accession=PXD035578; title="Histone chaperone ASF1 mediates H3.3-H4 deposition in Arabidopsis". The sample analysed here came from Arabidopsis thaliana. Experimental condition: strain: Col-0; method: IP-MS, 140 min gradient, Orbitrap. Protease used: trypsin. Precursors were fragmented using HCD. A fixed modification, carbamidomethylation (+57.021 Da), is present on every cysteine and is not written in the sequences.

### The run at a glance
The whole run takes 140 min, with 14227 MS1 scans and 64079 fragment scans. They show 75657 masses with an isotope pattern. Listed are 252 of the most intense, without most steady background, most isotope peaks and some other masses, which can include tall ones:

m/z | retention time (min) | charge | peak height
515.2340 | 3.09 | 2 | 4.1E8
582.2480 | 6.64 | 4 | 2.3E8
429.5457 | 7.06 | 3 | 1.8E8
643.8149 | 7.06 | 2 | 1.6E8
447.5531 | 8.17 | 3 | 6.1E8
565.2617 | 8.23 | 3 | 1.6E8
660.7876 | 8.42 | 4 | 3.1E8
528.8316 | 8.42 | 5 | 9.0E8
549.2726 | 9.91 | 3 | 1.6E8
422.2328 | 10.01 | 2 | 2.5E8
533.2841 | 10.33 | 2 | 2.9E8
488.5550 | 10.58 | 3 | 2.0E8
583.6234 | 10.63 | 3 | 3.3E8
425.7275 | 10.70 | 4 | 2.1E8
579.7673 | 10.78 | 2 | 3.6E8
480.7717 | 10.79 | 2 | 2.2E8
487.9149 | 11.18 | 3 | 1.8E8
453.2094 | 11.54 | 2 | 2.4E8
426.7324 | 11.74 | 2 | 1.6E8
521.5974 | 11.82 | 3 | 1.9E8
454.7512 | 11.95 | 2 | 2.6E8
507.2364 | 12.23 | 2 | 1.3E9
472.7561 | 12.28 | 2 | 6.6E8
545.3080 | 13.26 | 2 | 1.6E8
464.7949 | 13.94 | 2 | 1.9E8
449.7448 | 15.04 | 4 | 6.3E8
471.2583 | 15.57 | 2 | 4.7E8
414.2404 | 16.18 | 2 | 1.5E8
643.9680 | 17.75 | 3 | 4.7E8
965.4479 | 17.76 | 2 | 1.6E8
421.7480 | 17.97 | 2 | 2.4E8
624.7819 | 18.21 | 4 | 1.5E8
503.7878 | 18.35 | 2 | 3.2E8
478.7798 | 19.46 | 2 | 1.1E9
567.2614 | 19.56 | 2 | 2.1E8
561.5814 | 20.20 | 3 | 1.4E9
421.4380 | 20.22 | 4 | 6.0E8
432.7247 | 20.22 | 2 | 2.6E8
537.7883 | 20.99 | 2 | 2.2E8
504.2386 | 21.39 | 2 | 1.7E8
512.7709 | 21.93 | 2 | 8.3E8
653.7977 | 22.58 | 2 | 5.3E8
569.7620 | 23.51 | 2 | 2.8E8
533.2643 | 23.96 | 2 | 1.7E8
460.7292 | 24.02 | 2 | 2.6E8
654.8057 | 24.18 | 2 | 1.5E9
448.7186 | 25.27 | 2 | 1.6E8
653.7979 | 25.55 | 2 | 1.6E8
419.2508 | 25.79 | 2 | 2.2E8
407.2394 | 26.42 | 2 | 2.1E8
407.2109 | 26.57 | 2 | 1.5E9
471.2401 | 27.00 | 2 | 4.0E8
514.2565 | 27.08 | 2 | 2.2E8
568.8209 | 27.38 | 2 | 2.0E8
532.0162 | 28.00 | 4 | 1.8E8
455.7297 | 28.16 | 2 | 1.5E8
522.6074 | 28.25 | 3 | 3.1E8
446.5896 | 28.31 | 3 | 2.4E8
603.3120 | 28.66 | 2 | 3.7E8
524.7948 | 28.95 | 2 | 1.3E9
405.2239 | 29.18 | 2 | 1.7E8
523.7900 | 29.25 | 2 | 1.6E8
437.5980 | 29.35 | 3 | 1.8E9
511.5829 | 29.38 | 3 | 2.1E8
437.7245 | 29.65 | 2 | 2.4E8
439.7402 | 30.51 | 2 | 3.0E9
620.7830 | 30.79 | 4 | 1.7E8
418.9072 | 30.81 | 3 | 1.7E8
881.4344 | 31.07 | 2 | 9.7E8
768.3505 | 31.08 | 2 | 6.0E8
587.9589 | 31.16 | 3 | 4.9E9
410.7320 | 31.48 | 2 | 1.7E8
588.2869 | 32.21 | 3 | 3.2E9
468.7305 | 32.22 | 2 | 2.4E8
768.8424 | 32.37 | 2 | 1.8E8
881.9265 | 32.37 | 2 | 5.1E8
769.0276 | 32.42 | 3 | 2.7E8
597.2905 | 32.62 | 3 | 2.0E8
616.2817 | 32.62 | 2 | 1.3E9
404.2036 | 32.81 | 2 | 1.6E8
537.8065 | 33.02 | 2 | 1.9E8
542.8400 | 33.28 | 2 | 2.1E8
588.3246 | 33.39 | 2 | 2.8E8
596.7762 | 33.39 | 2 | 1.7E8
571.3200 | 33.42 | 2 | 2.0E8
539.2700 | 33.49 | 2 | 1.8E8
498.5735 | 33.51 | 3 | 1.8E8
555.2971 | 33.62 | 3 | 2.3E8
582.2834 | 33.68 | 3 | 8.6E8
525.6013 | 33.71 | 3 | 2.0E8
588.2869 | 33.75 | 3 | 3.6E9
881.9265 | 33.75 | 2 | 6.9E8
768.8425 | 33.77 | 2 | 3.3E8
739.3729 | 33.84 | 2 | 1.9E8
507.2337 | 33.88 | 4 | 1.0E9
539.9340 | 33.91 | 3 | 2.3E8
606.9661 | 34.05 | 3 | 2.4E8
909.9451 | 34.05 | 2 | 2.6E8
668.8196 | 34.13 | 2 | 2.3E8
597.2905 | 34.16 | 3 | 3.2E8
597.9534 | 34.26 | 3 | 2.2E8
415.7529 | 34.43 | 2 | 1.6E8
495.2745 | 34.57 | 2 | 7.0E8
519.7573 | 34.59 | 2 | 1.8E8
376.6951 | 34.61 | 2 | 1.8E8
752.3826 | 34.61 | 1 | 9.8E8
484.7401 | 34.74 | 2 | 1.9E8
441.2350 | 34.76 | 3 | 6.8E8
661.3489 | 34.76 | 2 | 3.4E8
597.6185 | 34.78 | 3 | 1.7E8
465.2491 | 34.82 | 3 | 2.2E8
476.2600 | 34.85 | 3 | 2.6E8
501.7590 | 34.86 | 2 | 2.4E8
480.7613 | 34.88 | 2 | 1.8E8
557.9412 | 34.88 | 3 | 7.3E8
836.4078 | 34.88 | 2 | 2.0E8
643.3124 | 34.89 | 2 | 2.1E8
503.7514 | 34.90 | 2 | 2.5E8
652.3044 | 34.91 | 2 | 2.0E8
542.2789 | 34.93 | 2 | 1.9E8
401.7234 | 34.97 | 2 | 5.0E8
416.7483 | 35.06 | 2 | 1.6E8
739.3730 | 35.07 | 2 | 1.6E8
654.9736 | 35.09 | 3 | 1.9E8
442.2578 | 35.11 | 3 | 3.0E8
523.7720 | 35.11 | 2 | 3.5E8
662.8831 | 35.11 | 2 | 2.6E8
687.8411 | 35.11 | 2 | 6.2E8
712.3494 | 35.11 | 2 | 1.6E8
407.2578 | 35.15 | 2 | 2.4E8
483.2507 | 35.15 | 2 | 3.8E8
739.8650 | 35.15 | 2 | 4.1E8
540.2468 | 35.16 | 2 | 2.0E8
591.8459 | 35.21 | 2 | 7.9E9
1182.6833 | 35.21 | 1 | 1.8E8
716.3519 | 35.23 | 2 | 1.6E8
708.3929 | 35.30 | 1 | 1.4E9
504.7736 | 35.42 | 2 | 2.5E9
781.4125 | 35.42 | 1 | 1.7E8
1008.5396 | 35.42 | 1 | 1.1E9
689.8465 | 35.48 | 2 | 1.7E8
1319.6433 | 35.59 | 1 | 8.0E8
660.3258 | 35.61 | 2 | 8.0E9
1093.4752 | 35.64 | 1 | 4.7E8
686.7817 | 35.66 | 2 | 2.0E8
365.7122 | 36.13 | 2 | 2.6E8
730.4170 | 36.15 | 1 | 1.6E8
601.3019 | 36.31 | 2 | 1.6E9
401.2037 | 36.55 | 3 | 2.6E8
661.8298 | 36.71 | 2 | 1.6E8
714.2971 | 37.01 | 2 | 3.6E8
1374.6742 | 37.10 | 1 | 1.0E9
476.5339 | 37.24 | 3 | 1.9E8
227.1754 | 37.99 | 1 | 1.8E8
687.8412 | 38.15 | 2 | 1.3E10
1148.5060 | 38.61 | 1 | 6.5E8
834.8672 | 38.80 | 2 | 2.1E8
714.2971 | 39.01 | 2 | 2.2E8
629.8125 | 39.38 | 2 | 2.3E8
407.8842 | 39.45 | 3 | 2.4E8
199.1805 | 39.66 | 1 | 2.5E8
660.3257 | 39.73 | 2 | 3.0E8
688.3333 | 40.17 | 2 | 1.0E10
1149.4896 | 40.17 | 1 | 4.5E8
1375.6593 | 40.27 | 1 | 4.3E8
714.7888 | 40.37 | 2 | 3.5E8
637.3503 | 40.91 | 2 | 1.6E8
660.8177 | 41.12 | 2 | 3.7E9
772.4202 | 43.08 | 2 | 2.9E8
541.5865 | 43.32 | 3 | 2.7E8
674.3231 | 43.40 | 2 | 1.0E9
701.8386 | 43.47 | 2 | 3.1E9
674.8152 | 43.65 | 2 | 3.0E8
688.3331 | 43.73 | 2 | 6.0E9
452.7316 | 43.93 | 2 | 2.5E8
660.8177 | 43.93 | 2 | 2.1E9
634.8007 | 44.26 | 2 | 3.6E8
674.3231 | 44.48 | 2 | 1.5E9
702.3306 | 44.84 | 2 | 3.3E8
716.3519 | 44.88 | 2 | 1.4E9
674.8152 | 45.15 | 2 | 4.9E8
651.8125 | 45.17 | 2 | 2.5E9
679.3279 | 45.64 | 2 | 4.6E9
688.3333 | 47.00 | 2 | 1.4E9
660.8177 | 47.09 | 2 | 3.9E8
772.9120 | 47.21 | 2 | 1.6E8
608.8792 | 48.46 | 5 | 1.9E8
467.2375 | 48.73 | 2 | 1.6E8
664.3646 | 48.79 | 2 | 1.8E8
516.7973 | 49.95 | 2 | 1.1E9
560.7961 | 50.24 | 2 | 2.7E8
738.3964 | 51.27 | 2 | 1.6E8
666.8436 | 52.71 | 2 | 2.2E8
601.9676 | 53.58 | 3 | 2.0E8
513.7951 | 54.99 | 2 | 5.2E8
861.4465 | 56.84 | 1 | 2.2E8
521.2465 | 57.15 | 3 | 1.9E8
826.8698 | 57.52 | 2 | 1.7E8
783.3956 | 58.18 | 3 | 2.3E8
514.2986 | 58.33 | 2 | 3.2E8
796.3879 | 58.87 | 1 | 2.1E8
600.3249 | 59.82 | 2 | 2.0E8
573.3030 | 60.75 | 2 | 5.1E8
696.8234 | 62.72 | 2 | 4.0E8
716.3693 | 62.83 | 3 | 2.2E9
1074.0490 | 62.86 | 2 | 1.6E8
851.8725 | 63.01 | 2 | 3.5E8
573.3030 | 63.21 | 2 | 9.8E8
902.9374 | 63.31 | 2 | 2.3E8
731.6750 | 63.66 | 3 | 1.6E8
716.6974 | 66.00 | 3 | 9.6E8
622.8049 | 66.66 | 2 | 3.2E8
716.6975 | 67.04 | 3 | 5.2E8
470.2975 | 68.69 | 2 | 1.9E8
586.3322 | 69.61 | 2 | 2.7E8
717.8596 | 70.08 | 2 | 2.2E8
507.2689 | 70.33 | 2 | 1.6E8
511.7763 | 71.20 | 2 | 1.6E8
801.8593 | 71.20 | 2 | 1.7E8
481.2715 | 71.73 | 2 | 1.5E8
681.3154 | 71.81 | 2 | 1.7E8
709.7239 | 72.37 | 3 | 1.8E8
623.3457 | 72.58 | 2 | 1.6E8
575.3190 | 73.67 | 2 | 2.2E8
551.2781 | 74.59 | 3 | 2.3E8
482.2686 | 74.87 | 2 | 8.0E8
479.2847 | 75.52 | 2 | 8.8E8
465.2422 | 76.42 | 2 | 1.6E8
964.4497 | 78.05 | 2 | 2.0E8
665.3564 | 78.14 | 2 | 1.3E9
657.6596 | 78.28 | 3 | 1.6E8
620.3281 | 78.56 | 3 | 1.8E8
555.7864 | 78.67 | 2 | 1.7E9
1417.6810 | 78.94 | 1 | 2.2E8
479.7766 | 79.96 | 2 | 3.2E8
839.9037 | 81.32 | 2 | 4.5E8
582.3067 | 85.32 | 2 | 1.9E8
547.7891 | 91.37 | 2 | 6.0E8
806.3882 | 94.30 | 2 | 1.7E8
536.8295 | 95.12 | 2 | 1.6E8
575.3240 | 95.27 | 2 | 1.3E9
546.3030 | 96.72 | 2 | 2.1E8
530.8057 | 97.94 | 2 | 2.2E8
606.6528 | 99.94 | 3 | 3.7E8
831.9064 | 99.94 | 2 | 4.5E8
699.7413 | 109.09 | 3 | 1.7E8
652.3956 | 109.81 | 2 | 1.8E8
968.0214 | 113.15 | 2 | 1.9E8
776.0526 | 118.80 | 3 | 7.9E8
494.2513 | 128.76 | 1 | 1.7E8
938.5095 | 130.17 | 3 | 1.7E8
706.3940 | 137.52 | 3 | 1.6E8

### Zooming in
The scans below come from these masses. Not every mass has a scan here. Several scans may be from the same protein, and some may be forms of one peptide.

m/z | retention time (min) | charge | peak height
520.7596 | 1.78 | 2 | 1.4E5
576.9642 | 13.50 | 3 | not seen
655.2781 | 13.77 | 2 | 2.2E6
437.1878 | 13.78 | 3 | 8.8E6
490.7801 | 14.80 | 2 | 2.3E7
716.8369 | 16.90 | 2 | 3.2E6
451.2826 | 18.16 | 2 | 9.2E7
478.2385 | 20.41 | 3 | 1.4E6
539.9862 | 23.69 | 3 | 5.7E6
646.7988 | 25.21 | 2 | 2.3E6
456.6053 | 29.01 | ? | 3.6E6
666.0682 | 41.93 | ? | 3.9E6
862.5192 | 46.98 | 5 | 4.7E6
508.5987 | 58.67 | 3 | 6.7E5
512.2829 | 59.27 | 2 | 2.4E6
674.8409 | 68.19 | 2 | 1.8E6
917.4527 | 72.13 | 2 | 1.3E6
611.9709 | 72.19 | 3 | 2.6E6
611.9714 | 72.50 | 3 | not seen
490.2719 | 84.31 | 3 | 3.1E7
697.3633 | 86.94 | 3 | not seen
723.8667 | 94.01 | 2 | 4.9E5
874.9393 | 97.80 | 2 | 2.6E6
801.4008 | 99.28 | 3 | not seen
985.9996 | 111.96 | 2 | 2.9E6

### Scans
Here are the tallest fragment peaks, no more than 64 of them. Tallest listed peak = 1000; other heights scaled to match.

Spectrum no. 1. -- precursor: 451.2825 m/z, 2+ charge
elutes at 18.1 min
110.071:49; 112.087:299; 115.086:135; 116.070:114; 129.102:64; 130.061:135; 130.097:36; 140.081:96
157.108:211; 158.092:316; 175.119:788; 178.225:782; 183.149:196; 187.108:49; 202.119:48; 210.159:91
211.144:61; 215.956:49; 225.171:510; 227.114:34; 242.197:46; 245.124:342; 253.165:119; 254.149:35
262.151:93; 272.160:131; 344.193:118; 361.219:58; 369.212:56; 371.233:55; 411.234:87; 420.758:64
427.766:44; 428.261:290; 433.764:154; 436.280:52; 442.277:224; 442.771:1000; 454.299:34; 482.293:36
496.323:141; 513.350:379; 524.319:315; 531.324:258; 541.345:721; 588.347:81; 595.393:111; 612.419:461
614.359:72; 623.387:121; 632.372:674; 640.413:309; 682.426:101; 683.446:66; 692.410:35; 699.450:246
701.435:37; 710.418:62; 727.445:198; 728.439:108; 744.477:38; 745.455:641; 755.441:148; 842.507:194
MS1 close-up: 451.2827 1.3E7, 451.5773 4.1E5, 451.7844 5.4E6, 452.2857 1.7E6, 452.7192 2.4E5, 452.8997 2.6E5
Plausible peptides:
  RLTGIVSR (0.99)
From: Phosphomethylpyrimidine synthase, chloroplastic (THIC, O82392)
Fragment assignments: 175.119 -> y1 | 262.151 -> y2 | 361.219 -> y3 | 531.324 -> y5 | 632.372 -> y6 | 745.455 -> y7 | 428.261 -> b4 | 541.345 -> b5 | 640.413 -> b6 | 727.445 -> b7 | 157.108 -> y1-H2O | 158.092 -> y1-NH3 | 245.124 -> y2-NH3 | 344.193 -> y3-NH3 | 614.359 -> y6-H2O | 253.165 -> b2-NH3 | 411.234 -> b4-NH3 | 524.319 -> b5-NH3 | 623.387 -> b6-NH3 | 710.418 -> b7-NH3 | 242.197 -> a2 | 513.350 -> a5 | 612.419 -> a6 | 699.450 -> a7 | 442.277 -> parent-H2O²⁺ | 442.771 -> parent-NH3²⁺ | 187.108 -> int(VS) | 254.149 -> int(LTG-H2O) | 272.160 -> int(LTG) | 112.087 -> Imm-R-NH3

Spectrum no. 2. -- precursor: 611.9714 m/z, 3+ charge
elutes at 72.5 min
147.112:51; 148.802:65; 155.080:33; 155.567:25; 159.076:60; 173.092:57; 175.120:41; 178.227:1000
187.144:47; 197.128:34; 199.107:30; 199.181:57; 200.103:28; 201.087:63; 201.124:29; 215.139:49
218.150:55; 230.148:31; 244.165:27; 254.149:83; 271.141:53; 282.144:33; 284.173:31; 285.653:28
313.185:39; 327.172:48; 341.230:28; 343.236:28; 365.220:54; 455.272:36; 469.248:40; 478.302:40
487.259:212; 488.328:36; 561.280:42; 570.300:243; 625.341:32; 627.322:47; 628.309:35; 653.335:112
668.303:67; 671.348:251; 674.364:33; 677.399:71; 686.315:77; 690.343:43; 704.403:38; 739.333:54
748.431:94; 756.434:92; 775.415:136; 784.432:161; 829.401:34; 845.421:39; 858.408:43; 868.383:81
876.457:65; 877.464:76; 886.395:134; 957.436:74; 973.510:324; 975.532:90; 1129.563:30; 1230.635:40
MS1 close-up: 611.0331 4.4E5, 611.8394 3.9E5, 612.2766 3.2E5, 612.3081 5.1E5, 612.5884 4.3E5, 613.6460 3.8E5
Plausible peptides:
  EAERAEAEAEAAQIFAK (0.99)
From: Telomere repeat-binding factor 2 (TRB2, Q9FJW5)
Fragment assignments: 147.112 -> y1 | 218.150 -> y2 | 365.220 -> y3 | 478.302 -> y4 | 677.399 -> y6 | 748.431 -> y7 | 877.464 -> y8 | 201.087 -> b2 | 686.315 -> b6 | 886.395 -> b8 | 957.436 -> b9 | 201.124 -> y2-NH3 | 668.303 -> b6-H2O | 739.333 -> b7-H2O | 868.383 -> b8-H2O | 173.092 -> a2 | 271.141 -> int(AAQ) | 313.185 -> int(AQI)

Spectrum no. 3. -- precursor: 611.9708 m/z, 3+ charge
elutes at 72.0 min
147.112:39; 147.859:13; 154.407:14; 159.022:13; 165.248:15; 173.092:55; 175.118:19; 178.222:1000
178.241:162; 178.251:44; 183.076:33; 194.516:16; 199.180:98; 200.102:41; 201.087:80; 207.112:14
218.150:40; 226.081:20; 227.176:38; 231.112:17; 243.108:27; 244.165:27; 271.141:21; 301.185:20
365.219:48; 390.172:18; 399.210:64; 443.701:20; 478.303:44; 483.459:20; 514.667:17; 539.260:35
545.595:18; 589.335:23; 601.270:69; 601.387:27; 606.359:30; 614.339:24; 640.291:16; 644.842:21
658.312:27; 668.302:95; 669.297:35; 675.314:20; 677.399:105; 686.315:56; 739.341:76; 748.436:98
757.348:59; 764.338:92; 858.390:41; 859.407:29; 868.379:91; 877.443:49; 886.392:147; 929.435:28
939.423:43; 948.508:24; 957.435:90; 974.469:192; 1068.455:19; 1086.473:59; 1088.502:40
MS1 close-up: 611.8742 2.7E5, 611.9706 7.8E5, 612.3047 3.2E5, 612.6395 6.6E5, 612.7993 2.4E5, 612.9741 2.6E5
Same precursor as scan 2. Shared peaks include that scan's b8, b9, y1, y2, y3, y4, y6 and y7.
Plausible peptides:
  EAERAEAEAEAAQIFAK (0.99)
From: Telomere repeat-binding factor 2 (TRB2, Q9FJW5)
Fragment assignments: 147.112 -> y1 | 218.150 -> y2 | 365.219 -> y3 | 478.303 -> y4 | 606.359 -> y5 | 677.399 -> y6 | 748.436 -> y7 | 948.508 -> y9 | 201.087 -> b2 | 686.315 -> b6 | 757.348 -> b7 | 886.392 -> b8 | 443.701 -> b8²⁺ | 957.435 -> b9 | 1086.473 -> b10 | 589.335 -> y5-NH3 | 183.076 -> b2-H2O | 539.260 -> b5-H2O | 668.302 -> b6-H2O | 739.341 -> b7-H2O | 868.379 -> b8-H2O | 939.423 -> b9-H2O | 1068.455 -> b10-H2O | 173.092 -> a2 | 658.312 -> a6 | 858.390 -> a8 | 929.435 -> a9 | 271.141 -> int(AAQ)

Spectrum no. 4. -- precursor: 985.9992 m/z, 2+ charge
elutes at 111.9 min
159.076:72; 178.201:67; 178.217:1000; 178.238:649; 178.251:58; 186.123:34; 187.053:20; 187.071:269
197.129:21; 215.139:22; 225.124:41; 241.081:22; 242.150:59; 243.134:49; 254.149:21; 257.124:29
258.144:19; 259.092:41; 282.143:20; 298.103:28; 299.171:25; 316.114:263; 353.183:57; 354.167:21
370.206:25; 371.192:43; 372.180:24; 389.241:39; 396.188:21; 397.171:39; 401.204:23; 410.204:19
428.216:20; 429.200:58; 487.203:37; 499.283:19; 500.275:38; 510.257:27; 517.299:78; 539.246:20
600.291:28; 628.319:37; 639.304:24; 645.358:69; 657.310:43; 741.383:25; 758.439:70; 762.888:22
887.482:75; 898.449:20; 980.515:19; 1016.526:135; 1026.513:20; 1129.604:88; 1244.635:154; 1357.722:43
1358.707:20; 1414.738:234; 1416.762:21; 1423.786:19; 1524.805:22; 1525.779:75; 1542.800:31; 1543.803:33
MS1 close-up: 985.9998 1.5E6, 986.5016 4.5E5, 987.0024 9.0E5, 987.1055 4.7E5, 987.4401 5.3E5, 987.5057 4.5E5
Plausible peptides:
  GEELQGLDIEELQQLEK (0.99)
From: MADS-box protein SVP (SVP, Q9FVC1)
Fragment assignments: 389.241 -> y3 | 517.299 -> y4 | 645.358 -> y5 | 758.439 -> y6 | 887.482 -> y7 | 1016.526 -> y8 | 1129.604 -> y9 | 1244.635 -> y10 | 1357.722 -> y11 | 1414.738 -> y12 | 1542.800 -> y13 | 187.071 -> b2 | 316.114 -> b3 | 429.200 -> b4 | 258.144 -> y2-H2O | 499.283 -> y4-H2O | 500.275 -> y4-NH3 | 1524.805 -> y13-H2O | 1525.779 -> y13-NH3 | 298.103 -> b3-H2O | 539.246 -> b5-H2O | 159.076 -> a2 | 401.204 -> a4 | 215.139 -> int(EL-CO) | 225.124 -> int(EL-H2O) | 241.081 -> int(EE-H2O) | 242.150 -> int(LQ) | 243.134 -> int(EL) | 257.124 -> int(QQ) | 259.092 -> int(EE) | 299.171 -> int(LQG) | 353.183 -> int(ELQ-H2O) | 370.206 -> int(LQQ) | 371.192 -> int(ELQ) | 428.216 -> int(ELQG) | 487.203 -> int(DIEE) | 1543.803 -> y13 isotope

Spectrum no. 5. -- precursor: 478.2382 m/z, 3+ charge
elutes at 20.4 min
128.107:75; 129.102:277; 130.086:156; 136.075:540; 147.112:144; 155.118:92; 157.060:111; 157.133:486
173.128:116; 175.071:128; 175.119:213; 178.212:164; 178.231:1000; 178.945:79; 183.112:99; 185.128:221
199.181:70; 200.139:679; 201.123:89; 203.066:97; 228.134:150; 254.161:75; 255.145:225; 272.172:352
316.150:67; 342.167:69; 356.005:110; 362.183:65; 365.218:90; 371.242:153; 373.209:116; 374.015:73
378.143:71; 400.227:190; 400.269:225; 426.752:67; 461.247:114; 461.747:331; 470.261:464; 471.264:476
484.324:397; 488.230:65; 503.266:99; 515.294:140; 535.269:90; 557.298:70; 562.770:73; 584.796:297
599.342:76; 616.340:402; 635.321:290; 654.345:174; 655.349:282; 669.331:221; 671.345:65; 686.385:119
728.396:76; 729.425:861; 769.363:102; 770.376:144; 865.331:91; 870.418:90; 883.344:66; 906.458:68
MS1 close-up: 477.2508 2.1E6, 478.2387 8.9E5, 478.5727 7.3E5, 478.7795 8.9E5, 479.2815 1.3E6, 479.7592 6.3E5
Plausible peptides:
  VTYM[Oxidation]PRPGDGAPR (0.99)
From: Isocitrate dehydrogenase [NAD] regulatory subunit 1, mitochondrial (IDH1, Q8LFC0)
Fragment assignments: 175.119 -> y1 | 272.172 -> y2 | 400.227 -> y4 | 669.331 -> y7 | 461.747 -> y9²⁺ | 535.269 -> y10²⁺ | 201.123 -> b2 | 254.161 -> y2-H2O | 255.145 -> y2-NH3 | 503.266 -> y10-CH4SO²⁺ | 183.112 -> b2-H2O | 173.128 -> a2 | 136.075 -> Imm-Y

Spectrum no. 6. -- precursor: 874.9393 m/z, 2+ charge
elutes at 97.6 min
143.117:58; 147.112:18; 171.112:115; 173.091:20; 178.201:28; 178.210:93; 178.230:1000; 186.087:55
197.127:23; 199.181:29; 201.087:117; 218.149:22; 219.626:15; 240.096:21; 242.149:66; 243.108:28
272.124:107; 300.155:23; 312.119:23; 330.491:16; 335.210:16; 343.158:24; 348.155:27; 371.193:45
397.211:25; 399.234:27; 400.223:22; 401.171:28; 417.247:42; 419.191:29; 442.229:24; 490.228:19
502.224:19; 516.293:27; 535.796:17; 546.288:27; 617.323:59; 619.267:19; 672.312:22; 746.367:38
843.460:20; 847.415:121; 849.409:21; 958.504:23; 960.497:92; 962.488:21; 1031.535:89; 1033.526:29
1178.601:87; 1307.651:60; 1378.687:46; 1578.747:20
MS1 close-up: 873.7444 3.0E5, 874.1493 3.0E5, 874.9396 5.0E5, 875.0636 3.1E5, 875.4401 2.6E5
Plausible peptides:
  AVAEAEFAITEAEQAAK (0.99)
From: Telomere repeat-binding factor 2 (TRB2, Q9FJW5)
Fragment assignments: 147.112 -> y1 | 218.149 -> y2 | 417.247 -> y4 | 546.288 -> y5 | 617.323 -> y6 | 746.367 -> y7 | 847.415 -> y8 | 960.497 -> y9 | 1031.535 -> y10 | 1178.601 -> y11 | 1307.651 -> y12 | 1378.687 -> y13 | 1578.747 -> y15 | 171.112 -> b2 | 242.149 -> b3 | 371.193 -> b4 | 442.229 -> b5 | 399.234 -> y4-H2O | 400.223 -> y4-NH3 | 143.117 -> a2 | 272.124 -> int(AEA) | 300.155 -> int(VAE) | 348.155 -> int(AEF) | 419.191 -> int(AEFA)

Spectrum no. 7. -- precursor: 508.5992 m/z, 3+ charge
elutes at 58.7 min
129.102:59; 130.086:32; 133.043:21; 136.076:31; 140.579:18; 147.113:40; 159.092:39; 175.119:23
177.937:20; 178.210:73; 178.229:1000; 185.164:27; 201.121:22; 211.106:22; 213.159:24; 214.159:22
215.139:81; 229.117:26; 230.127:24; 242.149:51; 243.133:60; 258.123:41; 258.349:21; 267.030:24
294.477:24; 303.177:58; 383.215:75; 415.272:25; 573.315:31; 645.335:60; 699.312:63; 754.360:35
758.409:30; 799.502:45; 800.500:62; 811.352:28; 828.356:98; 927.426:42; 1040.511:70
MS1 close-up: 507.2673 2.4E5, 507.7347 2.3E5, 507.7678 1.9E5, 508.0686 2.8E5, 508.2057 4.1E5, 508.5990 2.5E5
Plausible peptides:
  LELQLVENSDHAR (0.99)
From: MADS-box protein SVP (SVP, Q9FVC1)
Fragment assignments: 175.119 -> y1 | 383.215 -> y3 | 699.312 -> y6 | 828.356 -> y7 | 927.426 -> y8 | 1040.511 -> y9 | 243.133 -> b2 | 215.139 -> a2

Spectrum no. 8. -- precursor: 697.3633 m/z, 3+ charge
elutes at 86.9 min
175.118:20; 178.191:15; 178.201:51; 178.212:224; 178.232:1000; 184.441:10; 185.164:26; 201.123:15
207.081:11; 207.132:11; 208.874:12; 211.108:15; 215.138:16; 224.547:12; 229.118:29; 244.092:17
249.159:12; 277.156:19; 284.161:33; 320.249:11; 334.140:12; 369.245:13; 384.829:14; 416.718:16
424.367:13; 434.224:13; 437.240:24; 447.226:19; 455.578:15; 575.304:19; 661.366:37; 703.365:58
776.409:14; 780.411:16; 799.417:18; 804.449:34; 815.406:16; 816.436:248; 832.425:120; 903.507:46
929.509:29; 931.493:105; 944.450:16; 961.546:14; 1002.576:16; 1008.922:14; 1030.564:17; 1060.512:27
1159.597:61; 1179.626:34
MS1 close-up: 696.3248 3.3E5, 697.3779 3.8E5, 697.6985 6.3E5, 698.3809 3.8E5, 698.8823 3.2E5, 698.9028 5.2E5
Plausible peptides:
  RYEIVNGVVEVEGAAEEVK (0.90)
From: Nucleosome assembly protein 1;2 (NAP1;2, Q9ZUP3)
Fragment assignments: 575.304 -> y5 | 703.365 -> y7 | 1060.512 -> y10 | 661.366 -> b5 | 832.425 -> b7 | 416.718 -> b7²⁺ | 931.493 -> b8 | 1030.564 -> b9 | 1159.597 -> b10 | 815.406 -> b7-NH3 | 903.507 -> a8 | 1002.576 -> a9

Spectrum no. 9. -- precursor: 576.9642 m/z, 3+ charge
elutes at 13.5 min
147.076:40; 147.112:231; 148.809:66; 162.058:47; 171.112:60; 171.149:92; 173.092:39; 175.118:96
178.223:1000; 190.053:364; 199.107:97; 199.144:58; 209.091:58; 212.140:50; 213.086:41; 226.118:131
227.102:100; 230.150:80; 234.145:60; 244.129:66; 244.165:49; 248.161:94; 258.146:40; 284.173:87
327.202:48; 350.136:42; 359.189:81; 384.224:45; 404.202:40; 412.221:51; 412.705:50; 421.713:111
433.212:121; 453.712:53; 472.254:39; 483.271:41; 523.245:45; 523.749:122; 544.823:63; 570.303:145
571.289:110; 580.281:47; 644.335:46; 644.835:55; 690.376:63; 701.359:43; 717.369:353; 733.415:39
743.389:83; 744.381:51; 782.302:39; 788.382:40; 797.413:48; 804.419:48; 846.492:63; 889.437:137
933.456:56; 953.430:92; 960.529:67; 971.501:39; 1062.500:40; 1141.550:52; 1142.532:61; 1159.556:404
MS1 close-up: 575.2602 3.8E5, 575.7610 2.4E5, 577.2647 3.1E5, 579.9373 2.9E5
Plausible peptides:
  KDPTKPEENGANSLTK (0.99)
From: Telomere repeat-binding factor 2 (TRB2, Q9FJW5)
Fragment assignments: 147.112 -> y1 | 248.161 -> y2 | 690.376 -> y7 | 804.419 -> y8 | 933.456 -> y9 | 1062.500 -> y10 | 1159.556 -> y11 | 580.281 -> y11²⁺ | 644.335 -> y12²⁺ | 743.389 -> y14²⁺ | 244.129 -> b2 | 230.150 -> y2-H2O | 523.245 -> y10-NH3²⁺ | 1141.550 -> y11-H2O | 1142.532 -> y11-NH3 | 226.118 -> b2-H2O | 227.102 -> b2-NH3 | 571.289 -> parent-NH3³⁺ | 327.202 -> int(PTK) | 644.835 -> y12²⁺ isotope

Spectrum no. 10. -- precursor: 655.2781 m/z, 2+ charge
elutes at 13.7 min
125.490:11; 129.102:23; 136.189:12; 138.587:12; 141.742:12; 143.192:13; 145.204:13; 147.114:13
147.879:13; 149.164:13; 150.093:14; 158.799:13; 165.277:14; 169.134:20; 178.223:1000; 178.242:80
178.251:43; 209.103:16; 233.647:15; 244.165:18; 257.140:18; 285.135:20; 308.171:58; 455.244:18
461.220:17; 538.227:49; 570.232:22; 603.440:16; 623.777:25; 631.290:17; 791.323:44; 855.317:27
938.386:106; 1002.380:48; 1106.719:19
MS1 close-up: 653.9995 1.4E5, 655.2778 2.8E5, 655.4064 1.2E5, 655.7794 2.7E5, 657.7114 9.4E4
Plausible peptides:
  VAHFCSM[Oxidation]CGPK (0.90)
From: Phosphomethylpyrimidine synthase, chloroplastic (THIC, O82392)
Fragment assignments: 147.114 -> y1 | 244.165 -> y2 | 461.220 -> y4 | 855.317 -> y7 | 1002.380 -> y8 | 570.232 -> y9²⁺ | 308.171 -> b3 | 455.244 -> b4 | 129.102 -> y1-H2O | 631.290 -> y6-CH4SO | 791.323 -> y7-CH4SO | 938.386 -> y8-CH4SO | 538.227 -> y9-CH4SO²⁺

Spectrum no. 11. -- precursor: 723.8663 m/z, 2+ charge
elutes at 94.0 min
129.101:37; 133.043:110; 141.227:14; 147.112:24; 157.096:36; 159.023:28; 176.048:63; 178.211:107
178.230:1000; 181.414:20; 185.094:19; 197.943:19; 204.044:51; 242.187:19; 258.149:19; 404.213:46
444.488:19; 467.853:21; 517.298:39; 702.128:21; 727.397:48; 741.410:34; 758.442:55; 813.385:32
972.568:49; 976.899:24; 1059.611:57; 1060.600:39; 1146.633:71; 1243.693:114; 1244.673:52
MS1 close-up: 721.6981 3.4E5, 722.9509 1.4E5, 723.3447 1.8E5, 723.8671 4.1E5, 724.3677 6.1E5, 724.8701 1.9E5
Plausible peptides: no reliable match

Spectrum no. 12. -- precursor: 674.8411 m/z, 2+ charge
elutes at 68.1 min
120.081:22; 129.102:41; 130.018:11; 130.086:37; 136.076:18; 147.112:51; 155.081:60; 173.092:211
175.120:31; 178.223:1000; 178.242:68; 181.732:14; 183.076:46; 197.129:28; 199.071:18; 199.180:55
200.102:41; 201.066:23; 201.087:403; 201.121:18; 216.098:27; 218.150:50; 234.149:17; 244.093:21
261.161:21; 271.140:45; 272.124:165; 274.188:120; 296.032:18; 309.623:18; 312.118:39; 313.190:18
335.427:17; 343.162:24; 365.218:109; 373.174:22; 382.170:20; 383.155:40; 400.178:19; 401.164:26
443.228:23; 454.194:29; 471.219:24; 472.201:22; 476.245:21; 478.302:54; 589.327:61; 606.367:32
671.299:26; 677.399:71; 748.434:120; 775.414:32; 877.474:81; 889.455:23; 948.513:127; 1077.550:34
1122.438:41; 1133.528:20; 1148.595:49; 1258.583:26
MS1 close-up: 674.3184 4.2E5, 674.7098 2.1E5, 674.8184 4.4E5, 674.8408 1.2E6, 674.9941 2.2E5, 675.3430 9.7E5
Against scan 3, the neutral mass is about 485.22 Da lighter. The peaks in common include scan 3's y1, y2, y3, y4, y5, y6, y7 and y9. Moved by the same mass: scan 3's b6 to 201.087 (b2 here), b7 to 272.124 (b3 here), b8 to 401.164 (b4 here), b9 to 472.201 (b5 here).
Plausible peptides:
  AEAEAEAAQIFAK (0.99)
From: Telomere repeat-binding factor 2 (TRB2, Q9FJW5)
Fragment assignments: 147.112 -> y1 | 218.150 -> y2 | 365.218 -> y3 | 478.302 -> y4 | 606.367 -> y5 | 677.399 -> y6 | 748.434 -> y7 | 877.474 -> y8 | 948.513 -> y9 | 1077.550 -> y10 | 1148.595 -> y11 | 201.087 -> b2 | 272.124 -> b3 | 401.164 -> b4 | 472.201 -> b5 | 129.102 -> y1-H2O | 130.086 -> y1-NH3 | 201.121 -> y2-NH3 | 589.327 -> y5-NH3 | 183.076 -> b2-H2O | 383.155 -> b4-H2O | 454.194 -> b5-H2O | 173.092 -> a2 | 373.174 -> a4 | 200.102 -> int(AQ) | 261.161 -> int(IF) | 271.140 -> int(AAQ) | 343.162 -> int(AEAA) | 120.081 -> Imm-F

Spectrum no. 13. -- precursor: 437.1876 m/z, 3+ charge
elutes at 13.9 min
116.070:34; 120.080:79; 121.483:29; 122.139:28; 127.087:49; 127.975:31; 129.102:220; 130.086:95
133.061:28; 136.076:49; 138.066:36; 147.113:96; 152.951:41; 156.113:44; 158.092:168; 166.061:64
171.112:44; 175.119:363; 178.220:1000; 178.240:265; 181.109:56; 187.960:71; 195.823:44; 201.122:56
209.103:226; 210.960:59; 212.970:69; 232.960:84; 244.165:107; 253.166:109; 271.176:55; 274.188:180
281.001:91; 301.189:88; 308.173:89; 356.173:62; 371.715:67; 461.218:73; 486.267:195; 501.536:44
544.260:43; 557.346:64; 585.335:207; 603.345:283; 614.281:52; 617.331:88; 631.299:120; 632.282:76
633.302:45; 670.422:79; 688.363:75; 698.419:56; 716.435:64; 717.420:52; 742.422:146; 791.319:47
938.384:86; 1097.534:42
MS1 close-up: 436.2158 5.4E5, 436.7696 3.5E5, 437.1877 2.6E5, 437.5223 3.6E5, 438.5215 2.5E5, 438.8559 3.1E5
Same neutral mass as scan 10, in a different charge state and at about the same time. The peaks in common include scan 10's b3, y1, y2 and y4.
Plausible peptides:
  VAHFCSM[Oxidation]CGPK (0.90)
From: Phosphomethylpyrimidine synthase, chloroplastic (THIC, O82392)
Fragment assignments: 147.113 -> y1 | 244.165 -> y2 | 301.189 -> y3 | 461.218 -> y4 | 171.112 -> b2 | 308.173 -> b3 | 129.102 -> y1-H2O | 130.086 -> y1-NH3 | 791.319 -> y7-CH4SO | 938.384 -> y8-CH4SO | 120.080 -> Imm-F

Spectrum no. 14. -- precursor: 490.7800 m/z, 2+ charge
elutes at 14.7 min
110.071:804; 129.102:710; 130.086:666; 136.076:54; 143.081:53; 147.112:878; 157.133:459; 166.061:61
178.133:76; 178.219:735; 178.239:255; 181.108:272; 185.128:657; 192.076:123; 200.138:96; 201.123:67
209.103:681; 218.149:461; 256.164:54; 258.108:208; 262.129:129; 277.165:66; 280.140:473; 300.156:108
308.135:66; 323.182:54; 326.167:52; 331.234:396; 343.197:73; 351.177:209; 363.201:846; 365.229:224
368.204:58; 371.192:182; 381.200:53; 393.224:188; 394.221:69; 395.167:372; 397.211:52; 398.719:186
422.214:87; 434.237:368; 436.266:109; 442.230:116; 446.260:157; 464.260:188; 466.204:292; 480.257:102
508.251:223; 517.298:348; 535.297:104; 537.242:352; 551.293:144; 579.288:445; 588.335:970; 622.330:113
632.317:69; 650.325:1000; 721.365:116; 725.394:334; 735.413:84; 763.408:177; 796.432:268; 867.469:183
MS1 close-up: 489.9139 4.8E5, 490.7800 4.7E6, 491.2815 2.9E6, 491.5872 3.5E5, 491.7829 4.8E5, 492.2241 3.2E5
Plausible peptides:
  IAAHAADLAK (0.99)
From: Phosphomethylpyrimidine synthase, chloroplastic (THIC, O82392)
Fragment assignments: 147.112 -> y1 | 218.149 -> y2 | 331.234 -> y3 | 446.260 -> y4 | 517.298 -> y5 | 588.335 -> y6 | 725.394 -> y7 | 363.201 -> y7²⁺ | 796.432 -> y8 | 398.719 -> y8²⁺ | 867.469 -> y9 | 434.237 -> y9²⁺ | 185.128 -> b2 | 256.164 -> b3 | 393.224 -> b4 | 464.260 -> b5 | 535.297 -> b6 | 650.325 -> b7 | 763.408 -> b8 | 129.102 -> y1-H2O | 130.086 -> y1-NH3 | 200.138 -> y2-H2O | 201.123 -> y2-NH3 | 632.317 -> b7-H2O | 157.133 -> a2 | 365.229 -> a4 | 436.266 -> a5 | 622.330 -> a7 | 735.413 -> a8 | 143.081 -> int(AA) | 181.108 -> int(AH-CO) | 209.103 -> int(AH) | 258.108 -> int(AAD) | 280.140 -> int(AAH) | 300.156 -> int(ADL) | 351.177 -> int(AAHA) | 371.192 -> int(AADL) | 395.167 -> int(HAAD) | 110.071 -> Imm-H

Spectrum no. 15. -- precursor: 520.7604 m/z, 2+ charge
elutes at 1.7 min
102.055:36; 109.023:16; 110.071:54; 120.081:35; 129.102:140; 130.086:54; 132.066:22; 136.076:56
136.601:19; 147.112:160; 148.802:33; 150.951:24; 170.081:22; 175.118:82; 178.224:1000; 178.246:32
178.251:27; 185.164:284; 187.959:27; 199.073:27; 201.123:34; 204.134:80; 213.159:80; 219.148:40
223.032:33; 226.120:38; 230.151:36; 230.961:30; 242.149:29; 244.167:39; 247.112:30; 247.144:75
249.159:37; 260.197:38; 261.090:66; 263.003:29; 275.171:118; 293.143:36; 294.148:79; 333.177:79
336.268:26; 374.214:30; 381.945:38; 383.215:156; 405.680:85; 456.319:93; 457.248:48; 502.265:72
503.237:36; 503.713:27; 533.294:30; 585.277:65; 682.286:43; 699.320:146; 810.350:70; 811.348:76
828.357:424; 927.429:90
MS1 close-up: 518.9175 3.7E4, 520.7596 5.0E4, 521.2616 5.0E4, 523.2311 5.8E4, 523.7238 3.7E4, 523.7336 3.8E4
Compared with scan 7, the neutral mass is about 483.27 Da lighter. Shared peaks include that scan's y1, y3, y6, y7 and y8.
Plausible peptides:
  LVENSDHAR (0.99)
From: MADS-box protein SVP (SVP, Q9FVC1)
Fragment assignments: 175.118 -> y1 | 383.215 -> y3 | 585.277 -> y5 | 293.143 -> y5²⁺ | 699.320 -> y6 | 828.357 -> y7 | 927.429 -> y8 | 213.159 -> b2 | 682.286 -> y6-NH3 | 810.350 -> y7-H2O | 811.348 -> y7-NH3 | 405.680 -> y7-H2O²⁺ | 185.164 -> a2 | 102.055 -> Imm-E | 110.071 -> Imm-H

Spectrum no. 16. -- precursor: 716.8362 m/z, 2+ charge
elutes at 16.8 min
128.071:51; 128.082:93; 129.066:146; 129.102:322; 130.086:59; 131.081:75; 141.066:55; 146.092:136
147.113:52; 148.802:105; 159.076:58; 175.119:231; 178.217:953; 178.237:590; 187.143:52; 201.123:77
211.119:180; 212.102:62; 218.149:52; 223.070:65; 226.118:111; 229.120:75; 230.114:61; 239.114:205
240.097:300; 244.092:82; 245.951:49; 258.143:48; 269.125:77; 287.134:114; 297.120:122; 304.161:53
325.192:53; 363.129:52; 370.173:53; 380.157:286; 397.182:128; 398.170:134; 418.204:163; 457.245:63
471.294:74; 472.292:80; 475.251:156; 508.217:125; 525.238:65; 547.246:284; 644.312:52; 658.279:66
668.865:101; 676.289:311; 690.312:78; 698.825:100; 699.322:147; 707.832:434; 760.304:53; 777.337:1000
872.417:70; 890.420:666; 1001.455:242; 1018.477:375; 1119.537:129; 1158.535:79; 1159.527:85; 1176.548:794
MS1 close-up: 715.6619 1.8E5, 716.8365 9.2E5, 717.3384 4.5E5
Plausible peptides:
  QQGTQLTEENER (0.99)
From: MADS-box protein SVP (SVP, Q9FVC1)
Fragment assignments: 175.119 -> y1 | 304.161 -> y2 | 418.204 -> y3 | 547.246 -> y4 | 676.289 -> y5 | 777.337 -> y6 | 890.420 -> y7 | 1018.477 -> y8 | 1176.548 -> y10 | 287.134 -> y2-NH3 | 658.279 -> y5-H2O | 760.304 -> y6-NH3 | 872.417 -> y7-H2O | 1001.455 -> y8-NH3 | 1158.535 -> y10-H2O | 1159.527 -> y10-NH3 | 239.114 -> b2-H2O | 240.097 -> b2-NH3 | 297.120 -> b3-NH3 | 397.182 -> b4-H2O | 398.170 -> b4-NH3 | 525.238 -> b5-H2O | 707.832 -> parent-H2O²⁺ | 131.081 -> int(GT-CO) | 141.066 -> int(GT-H2O) | 159.076 -> int(GT) | 212.102 -> int(TQ-H2O) | 230.114 -> int(TQ) | 244.092 -> int(EN)

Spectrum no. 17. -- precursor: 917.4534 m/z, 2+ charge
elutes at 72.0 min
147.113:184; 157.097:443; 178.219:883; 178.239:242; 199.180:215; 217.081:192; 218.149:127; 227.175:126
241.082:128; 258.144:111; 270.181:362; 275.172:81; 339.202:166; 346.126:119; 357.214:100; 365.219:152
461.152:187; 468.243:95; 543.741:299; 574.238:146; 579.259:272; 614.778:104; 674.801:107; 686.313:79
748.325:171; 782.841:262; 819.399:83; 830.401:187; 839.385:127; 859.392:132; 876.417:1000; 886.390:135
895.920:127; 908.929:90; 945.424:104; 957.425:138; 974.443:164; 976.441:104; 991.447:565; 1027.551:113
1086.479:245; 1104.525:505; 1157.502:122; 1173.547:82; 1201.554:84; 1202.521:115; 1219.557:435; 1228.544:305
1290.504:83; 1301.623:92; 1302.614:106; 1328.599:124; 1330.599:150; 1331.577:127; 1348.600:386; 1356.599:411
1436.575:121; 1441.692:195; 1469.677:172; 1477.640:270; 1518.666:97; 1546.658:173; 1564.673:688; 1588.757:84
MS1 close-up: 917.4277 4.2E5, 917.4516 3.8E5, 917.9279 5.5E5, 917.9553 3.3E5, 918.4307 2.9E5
The same neutral mass as scan 2, at another charge and at about the same time. Recurring here: that scan's b6, b8, b9, y1, y2 and y3.
Plausible peptides:
  EAERAEAEAEAAQIFAK (0.99)
From: Telomere repeat-binding factor 2 (TRB2, Q9FJW5)
Fragment assignments: 147.113 -> y1 | 218.149 -> y2 | 365.219 -> y3 | 686.313 -> b6 | 886.390 -> b8 | 957.425 -> b9 | 1086.479 -> b10 | 543.741 -> b10²⁺ | 1157.502 -> b11 | 579.259 -> b11²⁺ | 1228.544 -> b12 | 614.778 -> b12²⁺ | 1356.599 -> b13 | 1469.677 -> b14 | 1328.599 -> a13 | 1441.692 -> a14 | 908.929 -> parent-NH3²⁺

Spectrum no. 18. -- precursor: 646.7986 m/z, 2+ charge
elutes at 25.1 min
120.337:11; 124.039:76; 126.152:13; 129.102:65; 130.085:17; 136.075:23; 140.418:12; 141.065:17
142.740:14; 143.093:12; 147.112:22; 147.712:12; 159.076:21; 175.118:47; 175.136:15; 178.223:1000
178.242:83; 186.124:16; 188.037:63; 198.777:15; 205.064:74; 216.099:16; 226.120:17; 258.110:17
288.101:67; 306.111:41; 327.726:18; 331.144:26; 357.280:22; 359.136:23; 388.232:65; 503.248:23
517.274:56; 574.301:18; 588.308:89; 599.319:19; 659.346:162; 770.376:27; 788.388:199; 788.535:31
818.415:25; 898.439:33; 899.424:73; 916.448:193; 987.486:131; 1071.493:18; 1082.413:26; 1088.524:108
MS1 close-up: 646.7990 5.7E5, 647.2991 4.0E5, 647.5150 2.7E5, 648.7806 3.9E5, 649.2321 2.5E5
Plausible peptides:
  GM[Oxidation]TAQEAAEAAAR (0.99)
From: Telomere repeat-binding factor 2 (TRB2, Q9FJW5)
Fragment assignments: 175.118 -> y1 | 388.232 -> y4 | 517.274 -> y5 | 588.308 -> y6 | 659.346 -> y7 | 788.388 -> y8 | 916.448 -> y9 | 987.486 -> y10 | 1088.524 -> y11 | 205.064 -> b2 | 306.111 -> b3 | 770.376 -> y8-H2O | 898.439 -> y9-H2O | 899.424 -> y9-NH3 | 141.065 -> b2-CH4SO | 288.101 -> b3-H2O | 359.136 -> b4-H2O | 258.110 -> int(QE)

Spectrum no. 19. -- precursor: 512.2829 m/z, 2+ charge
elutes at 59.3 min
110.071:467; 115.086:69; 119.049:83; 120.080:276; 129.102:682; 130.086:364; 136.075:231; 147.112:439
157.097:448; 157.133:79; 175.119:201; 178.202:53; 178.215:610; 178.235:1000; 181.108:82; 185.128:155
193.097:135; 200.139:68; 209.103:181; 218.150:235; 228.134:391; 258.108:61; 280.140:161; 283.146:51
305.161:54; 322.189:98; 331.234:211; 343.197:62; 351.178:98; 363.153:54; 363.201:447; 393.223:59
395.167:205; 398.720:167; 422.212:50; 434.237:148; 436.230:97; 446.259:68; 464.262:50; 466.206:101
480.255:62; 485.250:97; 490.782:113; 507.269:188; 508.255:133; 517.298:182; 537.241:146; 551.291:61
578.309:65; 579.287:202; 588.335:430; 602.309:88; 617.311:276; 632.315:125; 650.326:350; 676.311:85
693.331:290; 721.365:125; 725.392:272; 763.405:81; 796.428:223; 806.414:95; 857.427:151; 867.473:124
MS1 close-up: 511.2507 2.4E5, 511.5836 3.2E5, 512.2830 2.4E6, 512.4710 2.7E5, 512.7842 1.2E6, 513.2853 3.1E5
Compared with scan 14, this peptide measures about 43.01 Da heavier. Recurring here: scan 14's y5, y6, y7, y7²⁺, y8, y8²⁺, y9 and y9²⁺. Moved by the same mass: scan 14's b2 to 228.134, b4 to 436.230, b5 to 507.269, b6 to 578.309, b7 to 693.331.
Plausible peptides:
  [Carbamyl]-IAAHAADLAK (0.90)
From: Phosphomethylpyrimidine synthase, chloroplastic (THIC, O82392)
Fragment assignments: 147.112 -> y1 | 218.150 -> y2 | 331.234 -> y3 | 446.259 -> y4 | 517.298 -> y5 | 588.335 -> y6 | 725.392 -> y7 | 363.201 -> y7²⁺ | 796.428 -> y8 | 398.720 -> y8²⁺ | 867.473 -> y9 | 434.237 -> y9²⁺ | 157.097 -> b1 | 228.134 -> b2 | 436.230 -> b4 | 507.269 -> b5 | 578.309 -> b6 | 693.331 -> b7 | 806.414 -> b8 | 130.086 -> y1-NH3 | 129.102 -> a1 | 200.139 -> a2 | 157.133 -> int(LA-CO) | 181.108 -> int(AH-CO) | 185.128 -> int(LA) | 209.103 -> int(AH) | 258.108 -> int(AAD) | 280.140 -> int(AAH) | 351.178 -> int(AAHA) | 395.167 -> int(HAAD) | 110.071 -> Imm-H

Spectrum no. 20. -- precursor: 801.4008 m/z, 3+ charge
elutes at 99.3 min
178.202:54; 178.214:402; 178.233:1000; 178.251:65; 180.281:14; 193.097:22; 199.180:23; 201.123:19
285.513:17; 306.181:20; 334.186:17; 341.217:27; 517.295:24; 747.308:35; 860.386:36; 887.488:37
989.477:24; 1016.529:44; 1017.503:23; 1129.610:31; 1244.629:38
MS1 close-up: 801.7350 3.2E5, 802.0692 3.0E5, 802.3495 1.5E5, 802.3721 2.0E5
Relative to scan 4, this peptide measures about 431.20 Da heavier. The peaks in common include scan 4's y4, y7, y8, y9 and y10. Moved by the same mass: scan 4's b3 to 747.308 (b6 here), b4 to 860.386 (b7 here).
Plausible peptides:
  QM[Oxidation]RGEELQGLDIEELQQLEK (0.90)
From: MADS-box protein SVP (SVP, Q9FVC1)
Fragment assignments: 517.295 -> y4 | 887.488 -> y7 | 1016.529 -> y8 | 1129.610 -> y9 | 1244.629 -> y10 | 747.308 -> b6 | 860.386 -> b7

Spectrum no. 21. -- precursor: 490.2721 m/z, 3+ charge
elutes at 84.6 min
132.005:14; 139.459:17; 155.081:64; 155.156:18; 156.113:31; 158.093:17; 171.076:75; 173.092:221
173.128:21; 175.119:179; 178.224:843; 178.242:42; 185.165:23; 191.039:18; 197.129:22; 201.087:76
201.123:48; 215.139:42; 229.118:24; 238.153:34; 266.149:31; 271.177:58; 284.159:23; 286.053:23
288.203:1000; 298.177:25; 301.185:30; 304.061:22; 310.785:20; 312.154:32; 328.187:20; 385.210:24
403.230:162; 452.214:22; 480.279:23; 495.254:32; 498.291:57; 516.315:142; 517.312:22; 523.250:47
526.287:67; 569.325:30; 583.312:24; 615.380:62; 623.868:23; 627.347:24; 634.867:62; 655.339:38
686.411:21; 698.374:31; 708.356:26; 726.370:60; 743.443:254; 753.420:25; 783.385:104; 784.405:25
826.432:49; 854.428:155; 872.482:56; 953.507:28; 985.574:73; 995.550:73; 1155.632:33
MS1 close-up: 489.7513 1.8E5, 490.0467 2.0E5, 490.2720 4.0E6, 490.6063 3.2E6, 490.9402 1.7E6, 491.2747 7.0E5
Plausible peptides:
  NRGNGNGLAVIDLR (0.80)
  NRGNGNLGAVIDLR (0.10)
From: CYP79A3P (AXX17_At5g33270, A0A178UFP3), if the peptide is right
Fragment assignments under the best match: 175.119 -> y1 | 288.203 -> y2 | 403.230 -> y3 | 516.315 -> y4 | 615.380 -> y5 | 686.411 -> y6 | 783.385 -> b8 | 854.428 -> b9 | 158.093 -> y1-NH3 | 271.177 -> y2-NH3 | 826.432 -> a9 | 328.187 -> int(VID)

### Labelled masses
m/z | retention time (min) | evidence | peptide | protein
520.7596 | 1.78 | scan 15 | LVENSDHAR | SVP
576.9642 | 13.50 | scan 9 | KDPTKPEENGANSLTK | TRB2
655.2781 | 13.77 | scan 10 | VAHFCSM[Oxidation]CGPK | THIC
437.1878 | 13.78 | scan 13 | VAHFCSM[Oxidation]CGPK | THIC
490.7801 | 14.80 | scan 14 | IAAHAADLAK | THIC
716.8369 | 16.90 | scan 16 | QQGTQLTEENER | SVP
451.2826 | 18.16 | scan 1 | RLTGIVSR | THIC
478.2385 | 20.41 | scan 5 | VTYM[Oxidation]PRPGDGAPR | IDH1
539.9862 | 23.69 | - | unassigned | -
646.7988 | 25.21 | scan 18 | GM[Oxidation]TAQEAAEAAAR | TRB2
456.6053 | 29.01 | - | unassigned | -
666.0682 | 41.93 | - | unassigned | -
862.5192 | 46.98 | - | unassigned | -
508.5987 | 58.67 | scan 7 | LELQLVENSDHAR | SVP
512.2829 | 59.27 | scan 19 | [Carbamyl]-IAAHAADLAK | THIC
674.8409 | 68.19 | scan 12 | AEAEAEAAQIFAK | TRB2
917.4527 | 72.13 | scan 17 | EAERAEAEAEAAQIFAK | TRB2
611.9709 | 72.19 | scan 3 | EAERAEAEAEAAQIFAK | TRB2
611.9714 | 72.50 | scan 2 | EAERAEAEAEAAQIFAK | TRB2
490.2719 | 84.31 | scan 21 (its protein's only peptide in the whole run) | NRGNGNGLAVIDLR (uncertain) | CYP79A3P (A0A178UFP3), if the peptide is right (rests on one peptide)
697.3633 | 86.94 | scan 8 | RYEIVNGVVEVEGAAEEVK | NAP1;2
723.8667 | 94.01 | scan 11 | unassigned | -
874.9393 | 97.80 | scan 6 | AVAEAEFAITEAEQAAK | TRB2
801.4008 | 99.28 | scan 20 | QM[Oxidation]RGEELQGLDIEELQQLEK | SVP
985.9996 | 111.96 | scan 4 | GEELQGLDIEELQQLEK | SVP

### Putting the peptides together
- Scans 1, 10, 13, 14 and 19: 3 peptides of Phosphomethylpyrimidine synthase, chloroplastic (THIC, O82392). These scans cover residues 336-343, 508-517 and 566-576 of its 644 residues.
- Scans 2, 3, 6, 9, 12, 17 and 18: 5 peptides of Telomere repeat-binding factor 2 (TRB2, Q9FJW5). These scans cover residues 211-226 and 238-284 of its 299 residues.
- Scans 4, 7, 15, 16 and 20: 5 peptides of MADS-box protein SVP (SVP, Q9FVC1). These scans cover residues 84-96, 110-129 and 169-180 of its 240 residues.